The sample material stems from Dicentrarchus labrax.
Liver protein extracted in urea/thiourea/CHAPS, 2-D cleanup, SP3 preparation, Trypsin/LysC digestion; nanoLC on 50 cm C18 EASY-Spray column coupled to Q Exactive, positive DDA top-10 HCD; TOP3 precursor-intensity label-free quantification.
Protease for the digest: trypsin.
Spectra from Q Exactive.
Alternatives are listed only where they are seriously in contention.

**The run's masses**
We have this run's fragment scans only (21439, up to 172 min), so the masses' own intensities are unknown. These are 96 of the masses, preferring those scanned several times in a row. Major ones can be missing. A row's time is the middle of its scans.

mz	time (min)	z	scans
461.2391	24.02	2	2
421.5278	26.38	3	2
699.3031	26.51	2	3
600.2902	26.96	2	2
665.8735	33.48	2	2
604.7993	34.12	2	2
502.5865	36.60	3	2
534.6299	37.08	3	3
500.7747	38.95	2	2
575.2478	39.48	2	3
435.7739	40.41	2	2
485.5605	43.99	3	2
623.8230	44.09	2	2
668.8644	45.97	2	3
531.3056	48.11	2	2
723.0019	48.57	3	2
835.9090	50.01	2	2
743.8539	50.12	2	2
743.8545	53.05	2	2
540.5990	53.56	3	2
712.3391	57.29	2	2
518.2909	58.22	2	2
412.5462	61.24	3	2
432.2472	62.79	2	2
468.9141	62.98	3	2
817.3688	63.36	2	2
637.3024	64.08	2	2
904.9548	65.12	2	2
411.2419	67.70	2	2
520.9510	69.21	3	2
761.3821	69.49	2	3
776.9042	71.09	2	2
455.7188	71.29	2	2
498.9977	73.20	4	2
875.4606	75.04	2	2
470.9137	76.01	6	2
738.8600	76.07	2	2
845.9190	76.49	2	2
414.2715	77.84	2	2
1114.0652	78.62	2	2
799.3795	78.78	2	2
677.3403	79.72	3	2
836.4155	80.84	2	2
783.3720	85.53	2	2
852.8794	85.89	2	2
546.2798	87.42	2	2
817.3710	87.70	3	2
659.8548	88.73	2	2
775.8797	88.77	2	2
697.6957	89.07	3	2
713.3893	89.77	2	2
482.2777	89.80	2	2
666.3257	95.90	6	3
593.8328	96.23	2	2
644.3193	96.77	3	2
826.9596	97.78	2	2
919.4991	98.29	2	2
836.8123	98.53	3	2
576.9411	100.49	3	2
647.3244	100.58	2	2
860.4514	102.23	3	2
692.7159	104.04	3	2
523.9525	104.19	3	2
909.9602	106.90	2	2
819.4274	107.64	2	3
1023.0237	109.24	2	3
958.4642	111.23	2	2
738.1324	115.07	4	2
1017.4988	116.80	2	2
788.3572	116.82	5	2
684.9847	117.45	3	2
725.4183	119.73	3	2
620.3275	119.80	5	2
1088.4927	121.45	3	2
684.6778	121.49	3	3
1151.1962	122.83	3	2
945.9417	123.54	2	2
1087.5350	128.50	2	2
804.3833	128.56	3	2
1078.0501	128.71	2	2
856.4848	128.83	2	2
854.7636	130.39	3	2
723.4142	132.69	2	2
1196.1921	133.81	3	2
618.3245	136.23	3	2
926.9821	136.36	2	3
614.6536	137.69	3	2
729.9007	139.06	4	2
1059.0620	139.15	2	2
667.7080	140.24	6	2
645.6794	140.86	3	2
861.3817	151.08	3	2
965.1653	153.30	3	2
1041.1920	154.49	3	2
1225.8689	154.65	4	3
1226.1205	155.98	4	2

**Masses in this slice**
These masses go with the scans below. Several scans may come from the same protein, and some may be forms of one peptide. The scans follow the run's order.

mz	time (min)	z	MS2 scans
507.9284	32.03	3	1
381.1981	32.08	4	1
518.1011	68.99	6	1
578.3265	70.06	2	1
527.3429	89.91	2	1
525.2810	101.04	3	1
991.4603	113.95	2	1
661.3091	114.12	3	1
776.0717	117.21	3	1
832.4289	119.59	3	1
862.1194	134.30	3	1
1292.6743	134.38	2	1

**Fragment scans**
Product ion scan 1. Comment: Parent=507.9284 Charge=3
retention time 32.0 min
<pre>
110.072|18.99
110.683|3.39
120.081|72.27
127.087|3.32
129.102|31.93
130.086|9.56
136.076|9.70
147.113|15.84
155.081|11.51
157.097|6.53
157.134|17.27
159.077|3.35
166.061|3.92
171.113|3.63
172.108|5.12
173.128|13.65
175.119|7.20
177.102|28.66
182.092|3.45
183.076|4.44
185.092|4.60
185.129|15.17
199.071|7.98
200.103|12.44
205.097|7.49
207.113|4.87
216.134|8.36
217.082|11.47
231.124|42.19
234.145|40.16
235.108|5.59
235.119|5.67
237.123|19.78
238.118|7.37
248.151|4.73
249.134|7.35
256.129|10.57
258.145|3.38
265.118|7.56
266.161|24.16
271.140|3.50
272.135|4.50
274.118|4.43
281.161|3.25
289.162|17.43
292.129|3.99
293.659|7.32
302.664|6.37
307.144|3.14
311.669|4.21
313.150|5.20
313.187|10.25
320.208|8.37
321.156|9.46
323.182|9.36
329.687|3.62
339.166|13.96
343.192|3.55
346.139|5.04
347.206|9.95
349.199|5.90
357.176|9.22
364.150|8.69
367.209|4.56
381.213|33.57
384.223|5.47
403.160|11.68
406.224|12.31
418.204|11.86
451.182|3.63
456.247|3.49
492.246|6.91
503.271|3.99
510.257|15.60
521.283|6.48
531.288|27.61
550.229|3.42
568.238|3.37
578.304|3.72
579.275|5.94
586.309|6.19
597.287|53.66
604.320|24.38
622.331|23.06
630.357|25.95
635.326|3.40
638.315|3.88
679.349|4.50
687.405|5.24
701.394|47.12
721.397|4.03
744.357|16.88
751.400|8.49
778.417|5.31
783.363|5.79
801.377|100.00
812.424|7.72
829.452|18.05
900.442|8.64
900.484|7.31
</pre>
Top hit: KHPGTTVGFSEFSK (confidence 99%)
Annotated peaks: immonium H 110.072, immonium F 120.081, internal PG-CO 127.087, y1-H2O 129.102, y1-NH3 130.086, y1 147.113, internal PG 155.081, internal VG 157.097, internal GT 159.077, internal GF-CO 177.102, internal SE-H2O 199.071, internal GF 205.097, internal FS-CO 207.113, y2-H2O 216.134, internal SE 217.082, y2 234.145, internal FS 235.108, internal HP 235.119, internal PGT-H2O 238.118, b2-H2O 248.151, b2-NH3 249.134, internal PGT 256.129, internal TVG 258.145, b2 266.161, internal GFS-H2O 274.118, internal GFS 292.129, b6-H2O²⁺ 302.664, b6²⁺ 311.669, internal FSE-H2O 346.139, internal PGTT 357.176, internal FSE 364.150, y3 381.213, internal SEFS 451.182, internal PGTTV 456.247, y4-H2O 492.246, b5-H2O 503.271, y4 510.257, b5 521.283, y5-H2O 579.275, y5 597.287, b6-H2O 604.320, b6 622.331, b7 721.397, y6 744.357, b8 778.417, y7-H2O 783.363, y7 801.377, y8 900.442
Further peaks fit a co-eluting peptide: IAQAVLENR, charge 2, m/z 507.29; its peaks: y1 175.119, b2 185.129, y2 289.162, b3 313.187, b4 384.223, y3 418.204, y4 531.288, y5 630.357, y6 701.394, y7 829.452, y8 900.484

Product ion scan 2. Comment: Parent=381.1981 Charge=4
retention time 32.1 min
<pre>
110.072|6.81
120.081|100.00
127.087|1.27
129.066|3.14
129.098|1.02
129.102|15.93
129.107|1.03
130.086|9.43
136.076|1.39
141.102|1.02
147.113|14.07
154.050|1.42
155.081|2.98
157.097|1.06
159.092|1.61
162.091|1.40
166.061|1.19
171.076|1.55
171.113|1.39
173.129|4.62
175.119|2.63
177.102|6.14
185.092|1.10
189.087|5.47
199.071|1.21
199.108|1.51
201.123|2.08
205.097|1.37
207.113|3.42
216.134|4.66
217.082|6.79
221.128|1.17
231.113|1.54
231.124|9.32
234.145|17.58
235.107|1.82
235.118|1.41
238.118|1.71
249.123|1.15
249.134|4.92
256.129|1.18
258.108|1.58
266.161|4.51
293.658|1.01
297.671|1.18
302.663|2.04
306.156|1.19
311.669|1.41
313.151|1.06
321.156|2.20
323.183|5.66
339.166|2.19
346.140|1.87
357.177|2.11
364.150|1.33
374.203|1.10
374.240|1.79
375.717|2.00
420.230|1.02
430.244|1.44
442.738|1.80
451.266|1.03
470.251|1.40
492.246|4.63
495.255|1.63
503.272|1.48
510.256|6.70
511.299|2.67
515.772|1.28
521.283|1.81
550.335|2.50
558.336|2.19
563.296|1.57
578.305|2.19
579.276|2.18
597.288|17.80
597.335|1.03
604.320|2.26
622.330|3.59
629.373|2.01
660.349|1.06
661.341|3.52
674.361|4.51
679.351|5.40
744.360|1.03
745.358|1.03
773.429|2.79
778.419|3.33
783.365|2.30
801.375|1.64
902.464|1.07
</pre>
The same neutral mass as scan 1, at another charge and at about the same time. Recurring here: scan 1's b6²⁺, b8, y1, y2, y4, y5, y6 and y7.
Top hit: KHPGTTVGFSEFSK (confidence 99%)
Annotated peaks: immonium H 110.072, immonium F 120.081, internal PG-CO 127.087, y1-H2O 129.102, y1-NH3 130.086, y1 147.113, internal PG 155.081, internal VG 157.097, internal TV-CO 173.129, internal GF-CO 177.102, internal SE-CO 189.087, internal SE-H2O 199.071, internal TV 201.123, internal GF 205.097, internal FS-CO 207.113, y2-H2O 216.134, internal SE 217.082, y2 234.145, internal FS 235.107, internal HP 235.118, internal PGT-H2O 238.118, b2-NH3 249.134, internal PGT 256.129, b2 266.161, b6-H2O²⁺ 302.663, b6²⁺ 311.669, internal FSE-H2O 346.140, internal PGTT 357.177, internal FSE 364.150, y4-H2O 492.246, b5-H2O 503.272, y4 510.256, b5 521.283, y5-H2O 579.276, y5 597.288, b6-H2O 604.320, b6 622.330, y6 744.360, b8 778.419, y7-H2O 783.365, y7 801.375

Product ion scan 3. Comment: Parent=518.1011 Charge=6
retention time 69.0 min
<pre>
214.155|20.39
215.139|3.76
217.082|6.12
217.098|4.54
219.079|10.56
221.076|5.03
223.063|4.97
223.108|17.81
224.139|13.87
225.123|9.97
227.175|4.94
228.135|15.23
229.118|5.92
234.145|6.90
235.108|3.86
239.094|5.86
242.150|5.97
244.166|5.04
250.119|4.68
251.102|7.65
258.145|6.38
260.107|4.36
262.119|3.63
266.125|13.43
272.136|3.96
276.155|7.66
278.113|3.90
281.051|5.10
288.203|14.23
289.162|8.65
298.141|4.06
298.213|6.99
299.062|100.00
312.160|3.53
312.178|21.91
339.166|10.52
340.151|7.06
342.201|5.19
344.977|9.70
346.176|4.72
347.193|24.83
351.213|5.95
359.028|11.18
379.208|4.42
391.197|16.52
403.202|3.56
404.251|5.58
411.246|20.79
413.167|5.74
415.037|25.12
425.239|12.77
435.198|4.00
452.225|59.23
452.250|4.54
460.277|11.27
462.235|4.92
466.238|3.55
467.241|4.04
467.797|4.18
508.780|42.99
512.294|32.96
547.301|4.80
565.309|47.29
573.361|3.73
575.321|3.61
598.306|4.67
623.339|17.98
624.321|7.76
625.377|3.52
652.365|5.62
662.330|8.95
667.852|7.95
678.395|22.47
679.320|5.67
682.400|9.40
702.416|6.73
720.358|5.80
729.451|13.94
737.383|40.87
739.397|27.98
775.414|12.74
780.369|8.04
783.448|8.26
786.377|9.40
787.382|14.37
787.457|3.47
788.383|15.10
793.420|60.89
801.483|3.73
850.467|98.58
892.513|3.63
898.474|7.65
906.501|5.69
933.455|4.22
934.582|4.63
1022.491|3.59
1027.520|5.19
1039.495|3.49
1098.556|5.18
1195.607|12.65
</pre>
Top hit: YSLAGHPSQNQLHFSLKPAEDTGLTVHR (confidence 90%)
Annotated peaks: a2 223.108, b2 251.102, y2 312.178, b3-H2O 346.176, y3 411.246, y4 512.294, y11²⁺ 598.306, y5 625.377, y6 682.400, y7 783.448, y8 898.474, y9 1027.520, y10 1098.556, y11 1195.607
Further peaks fit a co-eluting peptide: AILNYIAEK, charge 2, m/z 517.80; its peaks: y2 276.155, b3 298.213, y3 347.193, y4 460.277, b5 575.321, y5 623.339, y6 737.383, y7 850.467

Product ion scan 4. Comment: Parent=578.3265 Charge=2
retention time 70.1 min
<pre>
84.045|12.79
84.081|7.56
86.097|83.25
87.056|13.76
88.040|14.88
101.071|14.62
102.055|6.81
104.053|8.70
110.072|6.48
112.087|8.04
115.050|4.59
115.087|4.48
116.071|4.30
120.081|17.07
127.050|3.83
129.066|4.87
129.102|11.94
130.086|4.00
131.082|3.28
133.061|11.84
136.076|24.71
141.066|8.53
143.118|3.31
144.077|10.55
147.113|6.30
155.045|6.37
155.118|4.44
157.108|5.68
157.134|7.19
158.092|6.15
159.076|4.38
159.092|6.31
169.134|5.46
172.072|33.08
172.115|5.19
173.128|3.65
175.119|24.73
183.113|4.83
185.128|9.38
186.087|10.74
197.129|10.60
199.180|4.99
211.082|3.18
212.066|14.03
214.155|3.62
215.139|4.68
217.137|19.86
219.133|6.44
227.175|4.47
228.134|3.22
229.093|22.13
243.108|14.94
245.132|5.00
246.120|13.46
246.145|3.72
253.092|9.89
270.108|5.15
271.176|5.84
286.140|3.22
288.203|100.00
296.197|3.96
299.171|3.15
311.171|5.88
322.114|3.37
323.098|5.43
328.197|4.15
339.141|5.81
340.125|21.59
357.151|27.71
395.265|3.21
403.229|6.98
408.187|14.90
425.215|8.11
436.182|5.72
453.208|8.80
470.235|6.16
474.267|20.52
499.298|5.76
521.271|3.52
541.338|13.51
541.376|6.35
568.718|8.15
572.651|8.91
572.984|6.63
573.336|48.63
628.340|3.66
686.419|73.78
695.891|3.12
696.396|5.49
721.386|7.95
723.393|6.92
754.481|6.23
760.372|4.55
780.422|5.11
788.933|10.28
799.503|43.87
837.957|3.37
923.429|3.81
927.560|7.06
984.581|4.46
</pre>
Top hit: NGGQILVADLR (confidence 99%)
Annotated peaks: immonium Q-NH3 84.045, immonium L/I 86.097, a1 87.056, immonium D 88.040, immonium Q 101.071, immonium R-NH3 112.087, internal GG 115.050, a2 144.077, b2-NH3 155.045, y1-H2O 157.108, y1-NH3 158.092, b2 172.072, y1 175.119, internal GQ 186.087, internal IL-CO 199.180, b3-H2O 211.082, b3-NH3 212.066, internal IL 227.175, b3 229.093, internal GGQ 243.108, y2-NH3 271.176, internal VAD 286.140, y2 288.203, internal GQI 299.171, b4-H2O 339.141, b4-NH3 340.125, b4 357.151, y3 403.229, b5-NH3 453.208, b5 470.235, y4 474.267, y5 573.336, y6 686.419, y7 799.503, y8 927.560, y9 984.581

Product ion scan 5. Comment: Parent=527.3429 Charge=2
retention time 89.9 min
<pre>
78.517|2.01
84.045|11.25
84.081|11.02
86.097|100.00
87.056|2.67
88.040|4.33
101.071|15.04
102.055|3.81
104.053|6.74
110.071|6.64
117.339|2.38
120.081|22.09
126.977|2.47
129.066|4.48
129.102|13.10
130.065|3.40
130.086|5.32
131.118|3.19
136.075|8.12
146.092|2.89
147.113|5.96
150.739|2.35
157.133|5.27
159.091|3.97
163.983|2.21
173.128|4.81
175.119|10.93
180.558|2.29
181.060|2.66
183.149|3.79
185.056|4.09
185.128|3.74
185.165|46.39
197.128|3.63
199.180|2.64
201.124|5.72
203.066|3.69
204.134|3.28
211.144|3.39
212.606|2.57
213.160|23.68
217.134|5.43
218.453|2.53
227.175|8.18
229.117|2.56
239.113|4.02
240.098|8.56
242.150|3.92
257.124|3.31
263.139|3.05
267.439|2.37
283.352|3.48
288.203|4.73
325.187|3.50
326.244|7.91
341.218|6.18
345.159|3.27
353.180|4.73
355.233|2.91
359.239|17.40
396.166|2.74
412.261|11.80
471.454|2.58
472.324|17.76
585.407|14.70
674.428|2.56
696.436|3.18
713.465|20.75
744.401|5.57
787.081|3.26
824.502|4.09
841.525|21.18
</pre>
Top hit: VIQQLLALR (confidence 99%)
Annotated peaks: immonium Q-NH3 84.045, immonium L/I 86.097, immonium Q 101.071, internal LA-CO 157.133, y1 175.119, internal LA 185.128, a2 185.165, internal LL-CO 199.180, b2 213.160, internal LL 227.175, internal IQ 242.150, internal QQ 257.124, y2 288.203, b3 341.218, internal QLL 355.233, y3 359.239, y4 472.324, y5 585.407, y6-NH3 696.436, y6 713.465, y7-NH3 824.502, y7 841.525

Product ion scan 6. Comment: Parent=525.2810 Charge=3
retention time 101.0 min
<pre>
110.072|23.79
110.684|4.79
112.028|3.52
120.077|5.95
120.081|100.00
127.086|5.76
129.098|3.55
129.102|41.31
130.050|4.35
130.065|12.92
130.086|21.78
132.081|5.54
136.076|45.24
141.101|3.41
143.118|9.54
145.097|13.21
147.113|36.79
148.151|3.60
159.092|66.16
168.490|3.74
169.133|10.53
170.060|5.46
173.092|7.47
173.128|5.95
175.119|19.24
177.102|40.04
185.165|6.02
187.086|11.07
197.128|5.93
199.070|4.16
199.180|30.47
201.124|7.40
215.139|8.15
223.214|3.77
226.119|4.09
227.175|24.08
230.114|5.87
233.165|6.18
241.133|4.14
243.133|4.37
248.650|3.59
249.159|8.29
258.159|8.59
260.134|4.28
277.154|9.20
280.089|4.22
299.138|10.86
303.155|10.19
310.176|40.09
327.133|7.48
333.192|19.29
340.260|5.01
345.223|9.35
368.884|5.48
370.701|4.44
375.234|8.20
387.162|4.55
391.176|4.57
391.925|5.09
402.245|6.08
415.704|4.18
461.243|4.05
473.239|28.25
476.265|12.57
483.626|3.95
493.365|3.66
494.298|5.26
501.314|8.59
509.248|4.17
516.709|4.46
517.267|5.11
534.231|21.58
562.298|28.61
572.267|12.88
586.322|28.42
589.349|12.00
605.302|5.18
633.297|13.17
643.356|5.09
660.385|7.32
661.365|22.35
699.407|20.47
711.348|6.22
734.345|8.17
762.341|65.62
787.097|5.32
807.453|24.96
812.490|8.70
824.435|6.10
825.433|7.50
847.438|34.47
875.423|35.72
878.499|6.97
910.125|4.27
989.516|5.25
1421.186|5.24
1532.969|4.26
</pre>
Top hit: FDRDVELLIYYK (confidence 99%)
Annotated peaks: immonium F 120.081, y1-H2O 129.102, y1-NH3 130.086, immonium Y 136.076, y1 147.113, y2 310.176, internal LLI 340.260, internal DRD 387.162, y3 473.239, b4 534.231, y4 586.322, a5 605.302, b5 633.297, y5 699.407, a6 734.345, b6 762.341, y6 812.490, b7 875.423

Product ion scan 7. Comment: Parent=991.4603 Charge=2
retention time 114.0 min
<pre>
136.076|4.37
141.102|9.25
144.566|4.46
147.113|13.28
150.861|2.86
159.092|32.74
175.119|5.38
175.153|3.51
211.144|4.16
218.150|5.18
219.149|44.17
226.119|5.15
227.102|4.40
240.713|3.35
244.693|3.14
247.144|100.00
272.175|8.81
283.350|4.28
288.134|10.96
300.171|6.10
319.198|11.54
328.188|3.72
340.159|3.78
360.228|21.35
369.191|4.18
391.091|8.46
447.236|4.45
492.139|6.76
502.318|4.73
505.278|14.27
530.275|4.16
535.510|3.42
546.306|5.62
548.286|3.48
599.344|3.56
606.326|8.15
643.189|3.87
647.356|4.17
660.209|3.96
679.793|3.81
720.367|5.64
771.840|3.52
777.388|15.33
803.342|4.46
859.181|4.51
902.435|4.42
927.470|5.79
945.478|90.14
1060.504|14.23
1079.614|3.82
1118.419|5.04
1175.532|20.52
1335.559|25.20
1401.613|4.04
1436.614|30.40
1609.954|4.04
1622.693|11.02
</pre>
Top hit: VFIWTC[Carbamidomethyl]DDPAGNTWTAK (confidence 99%)
Annotated peaks: y1 147.113, immonium W 159.092, y2 218.150, a2 219.149, internal PAG 226.119, b2 247.144, internal IW-CO 272.175, internal WT 288.134, internal IW 300.171, y3 319.198, internal PAGN 340.159, b3 360.228, internal C[Carbamidomethyl]DD 391.091, internal FIW 447.236, internal TC[Carbamidomethyl]DD 492.139, y4 505.278, b4 546.306, internal FIWT 548.286, y5 606.326, b5 647.356, y6 720.367, y7 777.388, y14-NH3²⁺ 803.342, y9-H2O 927.470, y9 945.478, y10 1060.504, y11 1175.532, y12 1335.559, y13 1436.614, y14 1622.693

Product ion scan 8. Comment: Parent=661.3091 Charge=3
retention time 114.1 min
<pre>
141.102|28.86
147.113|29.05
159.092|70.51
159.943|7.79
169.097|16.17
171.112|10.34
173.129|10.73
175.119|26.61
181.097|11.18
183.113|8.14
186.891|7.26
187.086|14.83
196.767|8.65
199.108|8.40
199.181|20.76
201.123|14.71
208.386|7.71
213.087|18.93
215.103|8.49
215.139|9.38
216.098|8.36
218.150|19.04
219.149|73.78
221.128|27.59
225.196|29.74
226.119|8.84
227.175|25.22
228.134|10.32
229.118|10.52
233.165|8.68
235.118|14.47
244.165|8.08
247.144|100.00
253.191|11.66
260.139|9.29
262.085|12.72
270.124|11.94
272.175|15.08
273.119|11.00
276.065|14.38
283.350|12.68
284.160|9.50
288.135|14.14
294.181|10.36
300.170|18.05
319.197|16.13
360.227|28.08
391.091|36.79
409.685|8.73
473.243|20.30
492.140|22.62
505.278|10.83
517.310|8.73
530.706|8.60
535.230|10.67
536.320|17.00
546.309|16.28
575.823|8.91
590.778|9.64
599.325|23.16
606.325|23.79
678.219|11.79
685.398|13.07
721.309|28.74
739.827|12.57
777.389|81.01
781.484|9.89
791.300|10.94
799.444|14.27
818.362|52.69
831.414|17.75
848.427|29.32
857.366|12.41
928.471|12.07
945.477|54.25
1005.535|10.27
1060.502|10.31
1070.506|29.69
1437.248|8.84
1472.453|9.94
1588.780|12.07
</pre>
The same neutral mass as scan 7, in a different charge state and at about the same time. The peaks in common include that scan's y1, y2, y3, y4, y5, y7, y9 and y10.
Top hit: VFIWTC[Carbamidomethyl]DDPAGNTWTAK (confidence 99%)
Annotated peaks: y1 147.113, immonium W 159.092, y2-NH3 201.123, y2 218.150, a2 219.149, internal PAG 226.119, b2 247.144, internal GNT 273.119, y3 319.197, b3 360.227, internal C[Carbamidomethyl]DD 391.091, y9²⁺ 473.243, internal TC[Carbamidomethyl]DD 492.140, y4 505.278, b4 546.309, y5 606.325, y7 777.389, y8 848.427, y9 945.477, y10 1060.502

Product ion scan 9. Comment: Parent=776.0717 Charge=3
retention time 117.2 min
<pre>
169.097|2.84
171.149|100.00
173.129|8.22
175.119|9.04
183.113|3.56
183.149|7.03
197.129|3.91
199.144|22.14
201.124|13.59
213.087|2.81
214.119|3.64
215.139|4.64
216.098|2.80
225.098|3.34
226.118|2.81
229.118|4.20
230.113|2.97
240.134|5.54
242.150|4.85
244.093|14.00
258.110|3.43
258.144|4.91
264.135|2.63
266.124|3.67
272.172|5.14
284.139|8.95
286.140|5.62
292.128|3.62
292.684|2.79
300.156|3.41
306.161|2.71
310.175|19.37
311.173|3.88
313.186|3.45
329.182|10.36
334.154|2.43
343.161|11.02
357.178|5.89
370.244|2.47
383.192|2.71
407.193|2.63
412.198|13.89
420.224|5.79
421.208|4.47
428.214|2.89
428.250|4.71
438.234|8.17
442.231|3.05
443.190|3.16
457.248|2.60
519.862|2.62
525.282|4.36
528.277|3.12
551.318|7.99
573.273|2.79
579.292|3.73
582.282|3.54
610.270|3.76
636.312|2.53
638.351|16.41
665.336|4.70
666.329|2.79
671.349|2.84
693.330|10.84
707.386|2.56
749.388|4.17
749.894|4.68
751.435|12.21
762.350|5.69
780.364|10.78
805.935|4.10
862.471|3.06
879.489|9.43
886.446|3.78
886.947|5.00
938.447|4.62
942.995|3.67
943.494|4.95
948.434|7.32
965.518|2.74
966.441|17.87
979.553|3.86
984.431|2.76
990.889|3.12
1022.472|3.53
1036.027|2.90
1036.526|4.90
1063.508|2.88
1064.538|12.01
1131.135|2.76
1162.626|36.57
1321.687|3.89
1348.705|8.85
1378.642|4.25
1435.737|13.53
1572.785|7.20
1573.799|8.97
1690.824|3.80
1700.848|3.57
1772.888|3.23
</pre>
Top hit: VVGGEIAGAHSWPWQISLQYK (confidence 99%)
Annotated peaks: a2 171.149, internal IS-CO 173.129, internal IS-H2O 183.113, b2 199.144, internal IS 201.124, internal VGG 214.119, internal HS 225.098, internal QI 242.150, internal GGE 244.093, internal QY-CO 264.135, internal GAH 266.124, internal WP 284.139, internal QY 292.128, internal GEI 300.156, y2 310.175, internal QIS-H2O 311.173, b4 313.186, internal QIS 329.182, internal VGGE 343.161, internal GGEI 357.178, internal PWQ 412.198, y3-H2O 420.224, y3-NH3 421.208, y3 438.234, b5 442.231, internal PWQI 525.282, y4 551.318, y5 638.351, y6 751.435, y7-NH3 862.471, y7 879.489, y15²⁺ 886.446, y15²⁺ 13C 886.947, y16²⁺ 942.995, y16²⁺ 13C 943.494, y18²⁺ 1036.027, y18²⁺ 13C 1036.526, y19²⁺ 1064.538, y9 1162.626, y10 1348.705, y11 1435.737, y12 1572.785, y12 13C 1573.799, y14 1700.848

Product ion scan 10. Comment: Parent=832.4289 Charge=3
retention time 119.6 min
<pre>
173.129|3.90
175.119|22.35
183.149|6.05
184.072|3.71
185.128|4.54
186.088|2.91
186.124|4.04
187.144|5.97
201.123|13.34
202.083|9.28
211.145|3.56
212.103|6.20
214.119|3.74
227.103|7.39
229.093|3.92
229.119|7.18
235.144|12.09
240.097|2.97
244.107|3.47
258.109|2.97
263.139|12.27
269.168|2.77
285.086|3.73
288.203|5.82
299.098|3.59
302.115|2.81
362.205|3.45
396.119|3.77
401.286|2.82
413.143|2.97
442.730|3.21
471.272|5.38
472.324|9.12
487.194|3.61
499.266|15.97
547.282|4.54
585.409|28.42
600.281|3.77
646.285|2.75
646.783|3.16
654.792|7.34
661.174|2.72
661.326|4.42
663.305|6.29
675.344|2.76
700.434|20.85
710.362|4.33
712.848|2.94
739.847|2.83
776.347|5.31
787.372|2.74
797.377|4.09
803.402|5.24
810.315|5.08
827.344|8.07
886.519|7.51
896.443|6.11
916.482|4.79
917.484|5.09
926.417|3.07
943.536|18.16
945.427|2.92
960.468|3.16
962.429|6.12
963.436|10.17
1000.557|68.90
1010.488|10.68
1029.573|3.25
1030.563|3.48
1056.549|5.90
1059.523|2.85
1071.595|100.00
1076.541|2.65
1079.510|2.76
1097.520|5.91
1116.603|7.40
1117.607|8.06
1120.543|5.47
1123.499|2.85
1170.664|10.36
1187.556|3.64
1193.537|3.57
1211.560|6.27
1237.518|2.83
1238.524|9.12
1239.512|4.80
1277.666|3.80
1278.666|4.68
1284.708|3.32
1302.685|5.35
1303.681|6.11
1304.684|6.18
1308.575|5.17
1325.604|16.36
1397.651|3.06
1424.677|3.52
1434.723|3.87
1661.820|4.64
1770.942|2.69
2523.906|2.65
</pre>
Top hit: VYVHPNWNSNNVAGGWDIALLR (confidence 90%)
Annotated peaks: y1 175.119, internal NS-H2O 184.072, internal IA 185.128, internal AGG 186.088, internal NV-CO 186.124, internal DI-CO 201.123, internal NS 202.083, internal PN 212.103, internal NV 214.119, internal NN 229.093, internal DI 229.119, a2 235.144, internal GW 244.107, b2 263.139, y2 288.203, internal WD 302.115, b3 362.205, y3 401.286, a4 471.272, y4 472.324, b4 499.266, y5 585.409, b11-NH3²⁺ 654.792, b11²⁺ 663.305, y6 700.434, b6 710.362, b13-NH3²⁺ 739.847, y7 886.519, b7 896.443, y8 943.536, y9 1000.557, b8 1010.488, y10 1071.595, b9-H2O 1079.510, b9 1097.520, y11 1170.664, b10 1211.560, y12 1284.708, b11-NH3 1308.575, b11 1325.604, b12 1424.677

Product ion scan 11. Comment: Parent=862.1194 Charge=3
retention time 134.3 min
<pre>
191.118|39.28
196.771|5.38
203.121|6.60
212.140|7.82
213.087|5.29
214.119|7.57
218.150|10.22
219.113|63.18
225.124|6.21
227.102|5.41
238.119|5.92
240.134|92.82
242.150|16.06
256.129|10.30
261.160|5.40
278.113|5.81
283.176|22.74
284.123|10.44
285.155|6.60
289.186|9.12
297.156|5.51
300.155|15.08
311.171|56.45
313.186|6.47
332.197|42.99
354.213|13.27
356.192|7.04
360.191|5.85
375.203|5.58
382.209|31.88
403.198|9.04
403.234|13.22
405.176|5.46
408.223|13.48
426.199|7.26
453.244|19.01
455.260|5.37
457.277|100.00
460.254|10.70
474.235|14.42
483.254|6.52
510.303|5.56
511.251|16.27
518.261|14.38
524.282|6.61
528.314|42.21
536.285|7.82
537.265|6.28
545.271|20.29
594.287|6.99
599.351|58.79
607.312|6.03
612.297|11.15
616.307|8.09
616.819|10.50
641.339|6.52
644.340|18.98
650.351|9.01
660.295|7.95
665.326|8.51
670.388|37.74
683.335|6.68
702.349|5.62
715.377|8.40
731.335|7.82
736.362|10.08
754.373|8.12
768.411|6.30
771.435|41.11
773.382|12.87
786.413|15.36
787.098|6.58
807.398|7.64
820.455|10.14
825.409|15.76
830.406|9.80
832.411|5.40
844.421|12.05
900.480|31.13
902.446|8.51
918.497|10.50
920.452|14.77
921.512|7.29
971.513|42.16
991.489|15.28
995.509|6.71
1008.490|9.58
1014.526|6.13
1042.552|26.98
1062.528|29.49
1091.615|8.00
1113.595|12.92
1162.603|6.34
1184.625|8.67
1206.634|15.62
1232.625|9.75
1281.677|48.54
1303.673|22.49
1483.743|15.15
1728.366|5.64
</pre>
Top hit: AFLADPSAFAAVAAPAAAAETAAAPAAAK (confidence 99%)
Annotated peaks: a2 191.118, internal DP 213.087, internal AAA 214.119, y2 218.150, b2 219.113, internal PSA-H2O 238.119, internal AAP 240.134, internal AAV 242.150, internal PSA 256.129, internal FL 261.160, internal ADP 284.123, internal AAAA 285.155, y3 289.186, internal LAD 300.155, internal AAPA 311.171, internal AAVA 313.186, b3 332.197, internal PAAAA 382.209, internal PSAF 403.198, b4 403.234, y5 457.277, internal PSAFA 474.235, internal PAAAAE 511.251, b5 518.261, y6 528.314, internal PSAFAA 545.271, y7 599.351, y15²⁺ 641.339, y8 670.388, b7 702.349, y9 771.435, b8 773.382, y10 900.480, b9-H2O 902.446, b9 920.452, y11 971.513, b10 991.489, y12 1042.552, b11 1062.528, y13 1113.595, y14 1184.625, b13 1232.625, y15 1281.677, b14 1303.673

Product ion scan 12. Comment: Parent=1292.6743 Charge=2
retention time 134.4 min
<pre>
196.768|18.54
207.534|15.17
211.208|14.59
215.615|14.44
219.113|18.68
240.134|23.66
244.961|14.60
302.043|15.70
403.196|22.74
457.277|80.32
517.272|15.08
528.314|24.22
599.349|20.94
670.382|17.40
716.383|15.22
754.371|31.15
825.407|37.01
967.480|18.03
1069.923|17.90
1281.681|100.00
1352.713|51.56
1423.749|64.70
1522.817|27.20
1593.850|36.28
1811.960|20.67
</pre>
The same neutral mass as scan 11, at another charge and at about the same time. Recurring here: that scan's b2, y5, y6, y7, y8 and y15.
Top hit: AFLADPSAFAAVAAPAAAAETAAAPAAAK (confidence 90%)
Annotated peaks: b2 219.113, internal AAP 240.134, internal PSAF 403.196, y5 457.277, y6 528.314, y7 599.349, y8 670.382, y15 1281.681, y16 1352.713, y17 1423.749, y18 1522.817, y19 1593.850, y21 1811.960

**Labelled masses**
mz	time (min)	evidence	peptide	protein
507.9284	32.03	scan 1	KHPGTTVGFSEFSK	High mobility group protein B2 (A0A8P4G850)
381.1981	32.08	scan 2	KHPGTTVGFSEFSK	High mobility group protein B2 (A0A8P4G850)
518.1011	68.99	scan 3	YSLAGHPSQNQLHFSLKPAEDTGLTVHR	von Willebrand factor A domain-containing protein 5A (A0A8P4KH76)
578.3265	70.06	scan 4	NGGQILVADLR	sec13
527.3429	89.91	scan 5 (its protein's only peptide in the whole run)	VIQQLLALR	cds2 (rests on one peptide)
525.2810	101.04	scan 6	FDRDVELLIYYK	von Willebrand factor A domain-containing protein 5A (A0A8P4KH76)
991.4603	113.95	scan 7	VFIWTC[Carbamidomethyl]DDPAGNTWTAK	sec13
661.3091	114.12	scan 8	VFIWTC[Carbamidomethyl]DDPAGNTWTAK	sec13
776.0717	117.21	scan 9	VVGGEIAGAHSWPWQISLQYK	ELA3
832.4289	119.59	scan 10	VYVHPNWNSNNVAGGWDIALLR	ELA3
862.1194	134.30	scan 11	AFLADPSAFAAVAAPAAAAETAAAPAAAK	60S acidic ribosomal protein P0 (A0A8C4DFZ8)
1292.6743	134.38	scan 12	AFLADPSAFAAVAAPAAAAETAAAPAAAK	60S acidic ribosomal protein P0 (A0A8C4DFZ8)

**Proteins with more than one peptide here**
- Scans 3 and 6: 2 peptides of von Willebrand factor A domain-containing protein 5A (A0A8P4KH76). These scans cover residues 218-229 and 515-542 of its 766 residues.
- Scans 4, 7 and 8: 2 peptides of Protein SEC13 homolog (sec13, A0A8P4JZ75). These scans cover residues 70-80 and 265-281 of its 346 residues.
- Scans 9 and 10: 2 peptides of pancreatic elastase (ELA3, E6ZF37). These scans cover residues 34-54 and 110-131 of its 286 residues.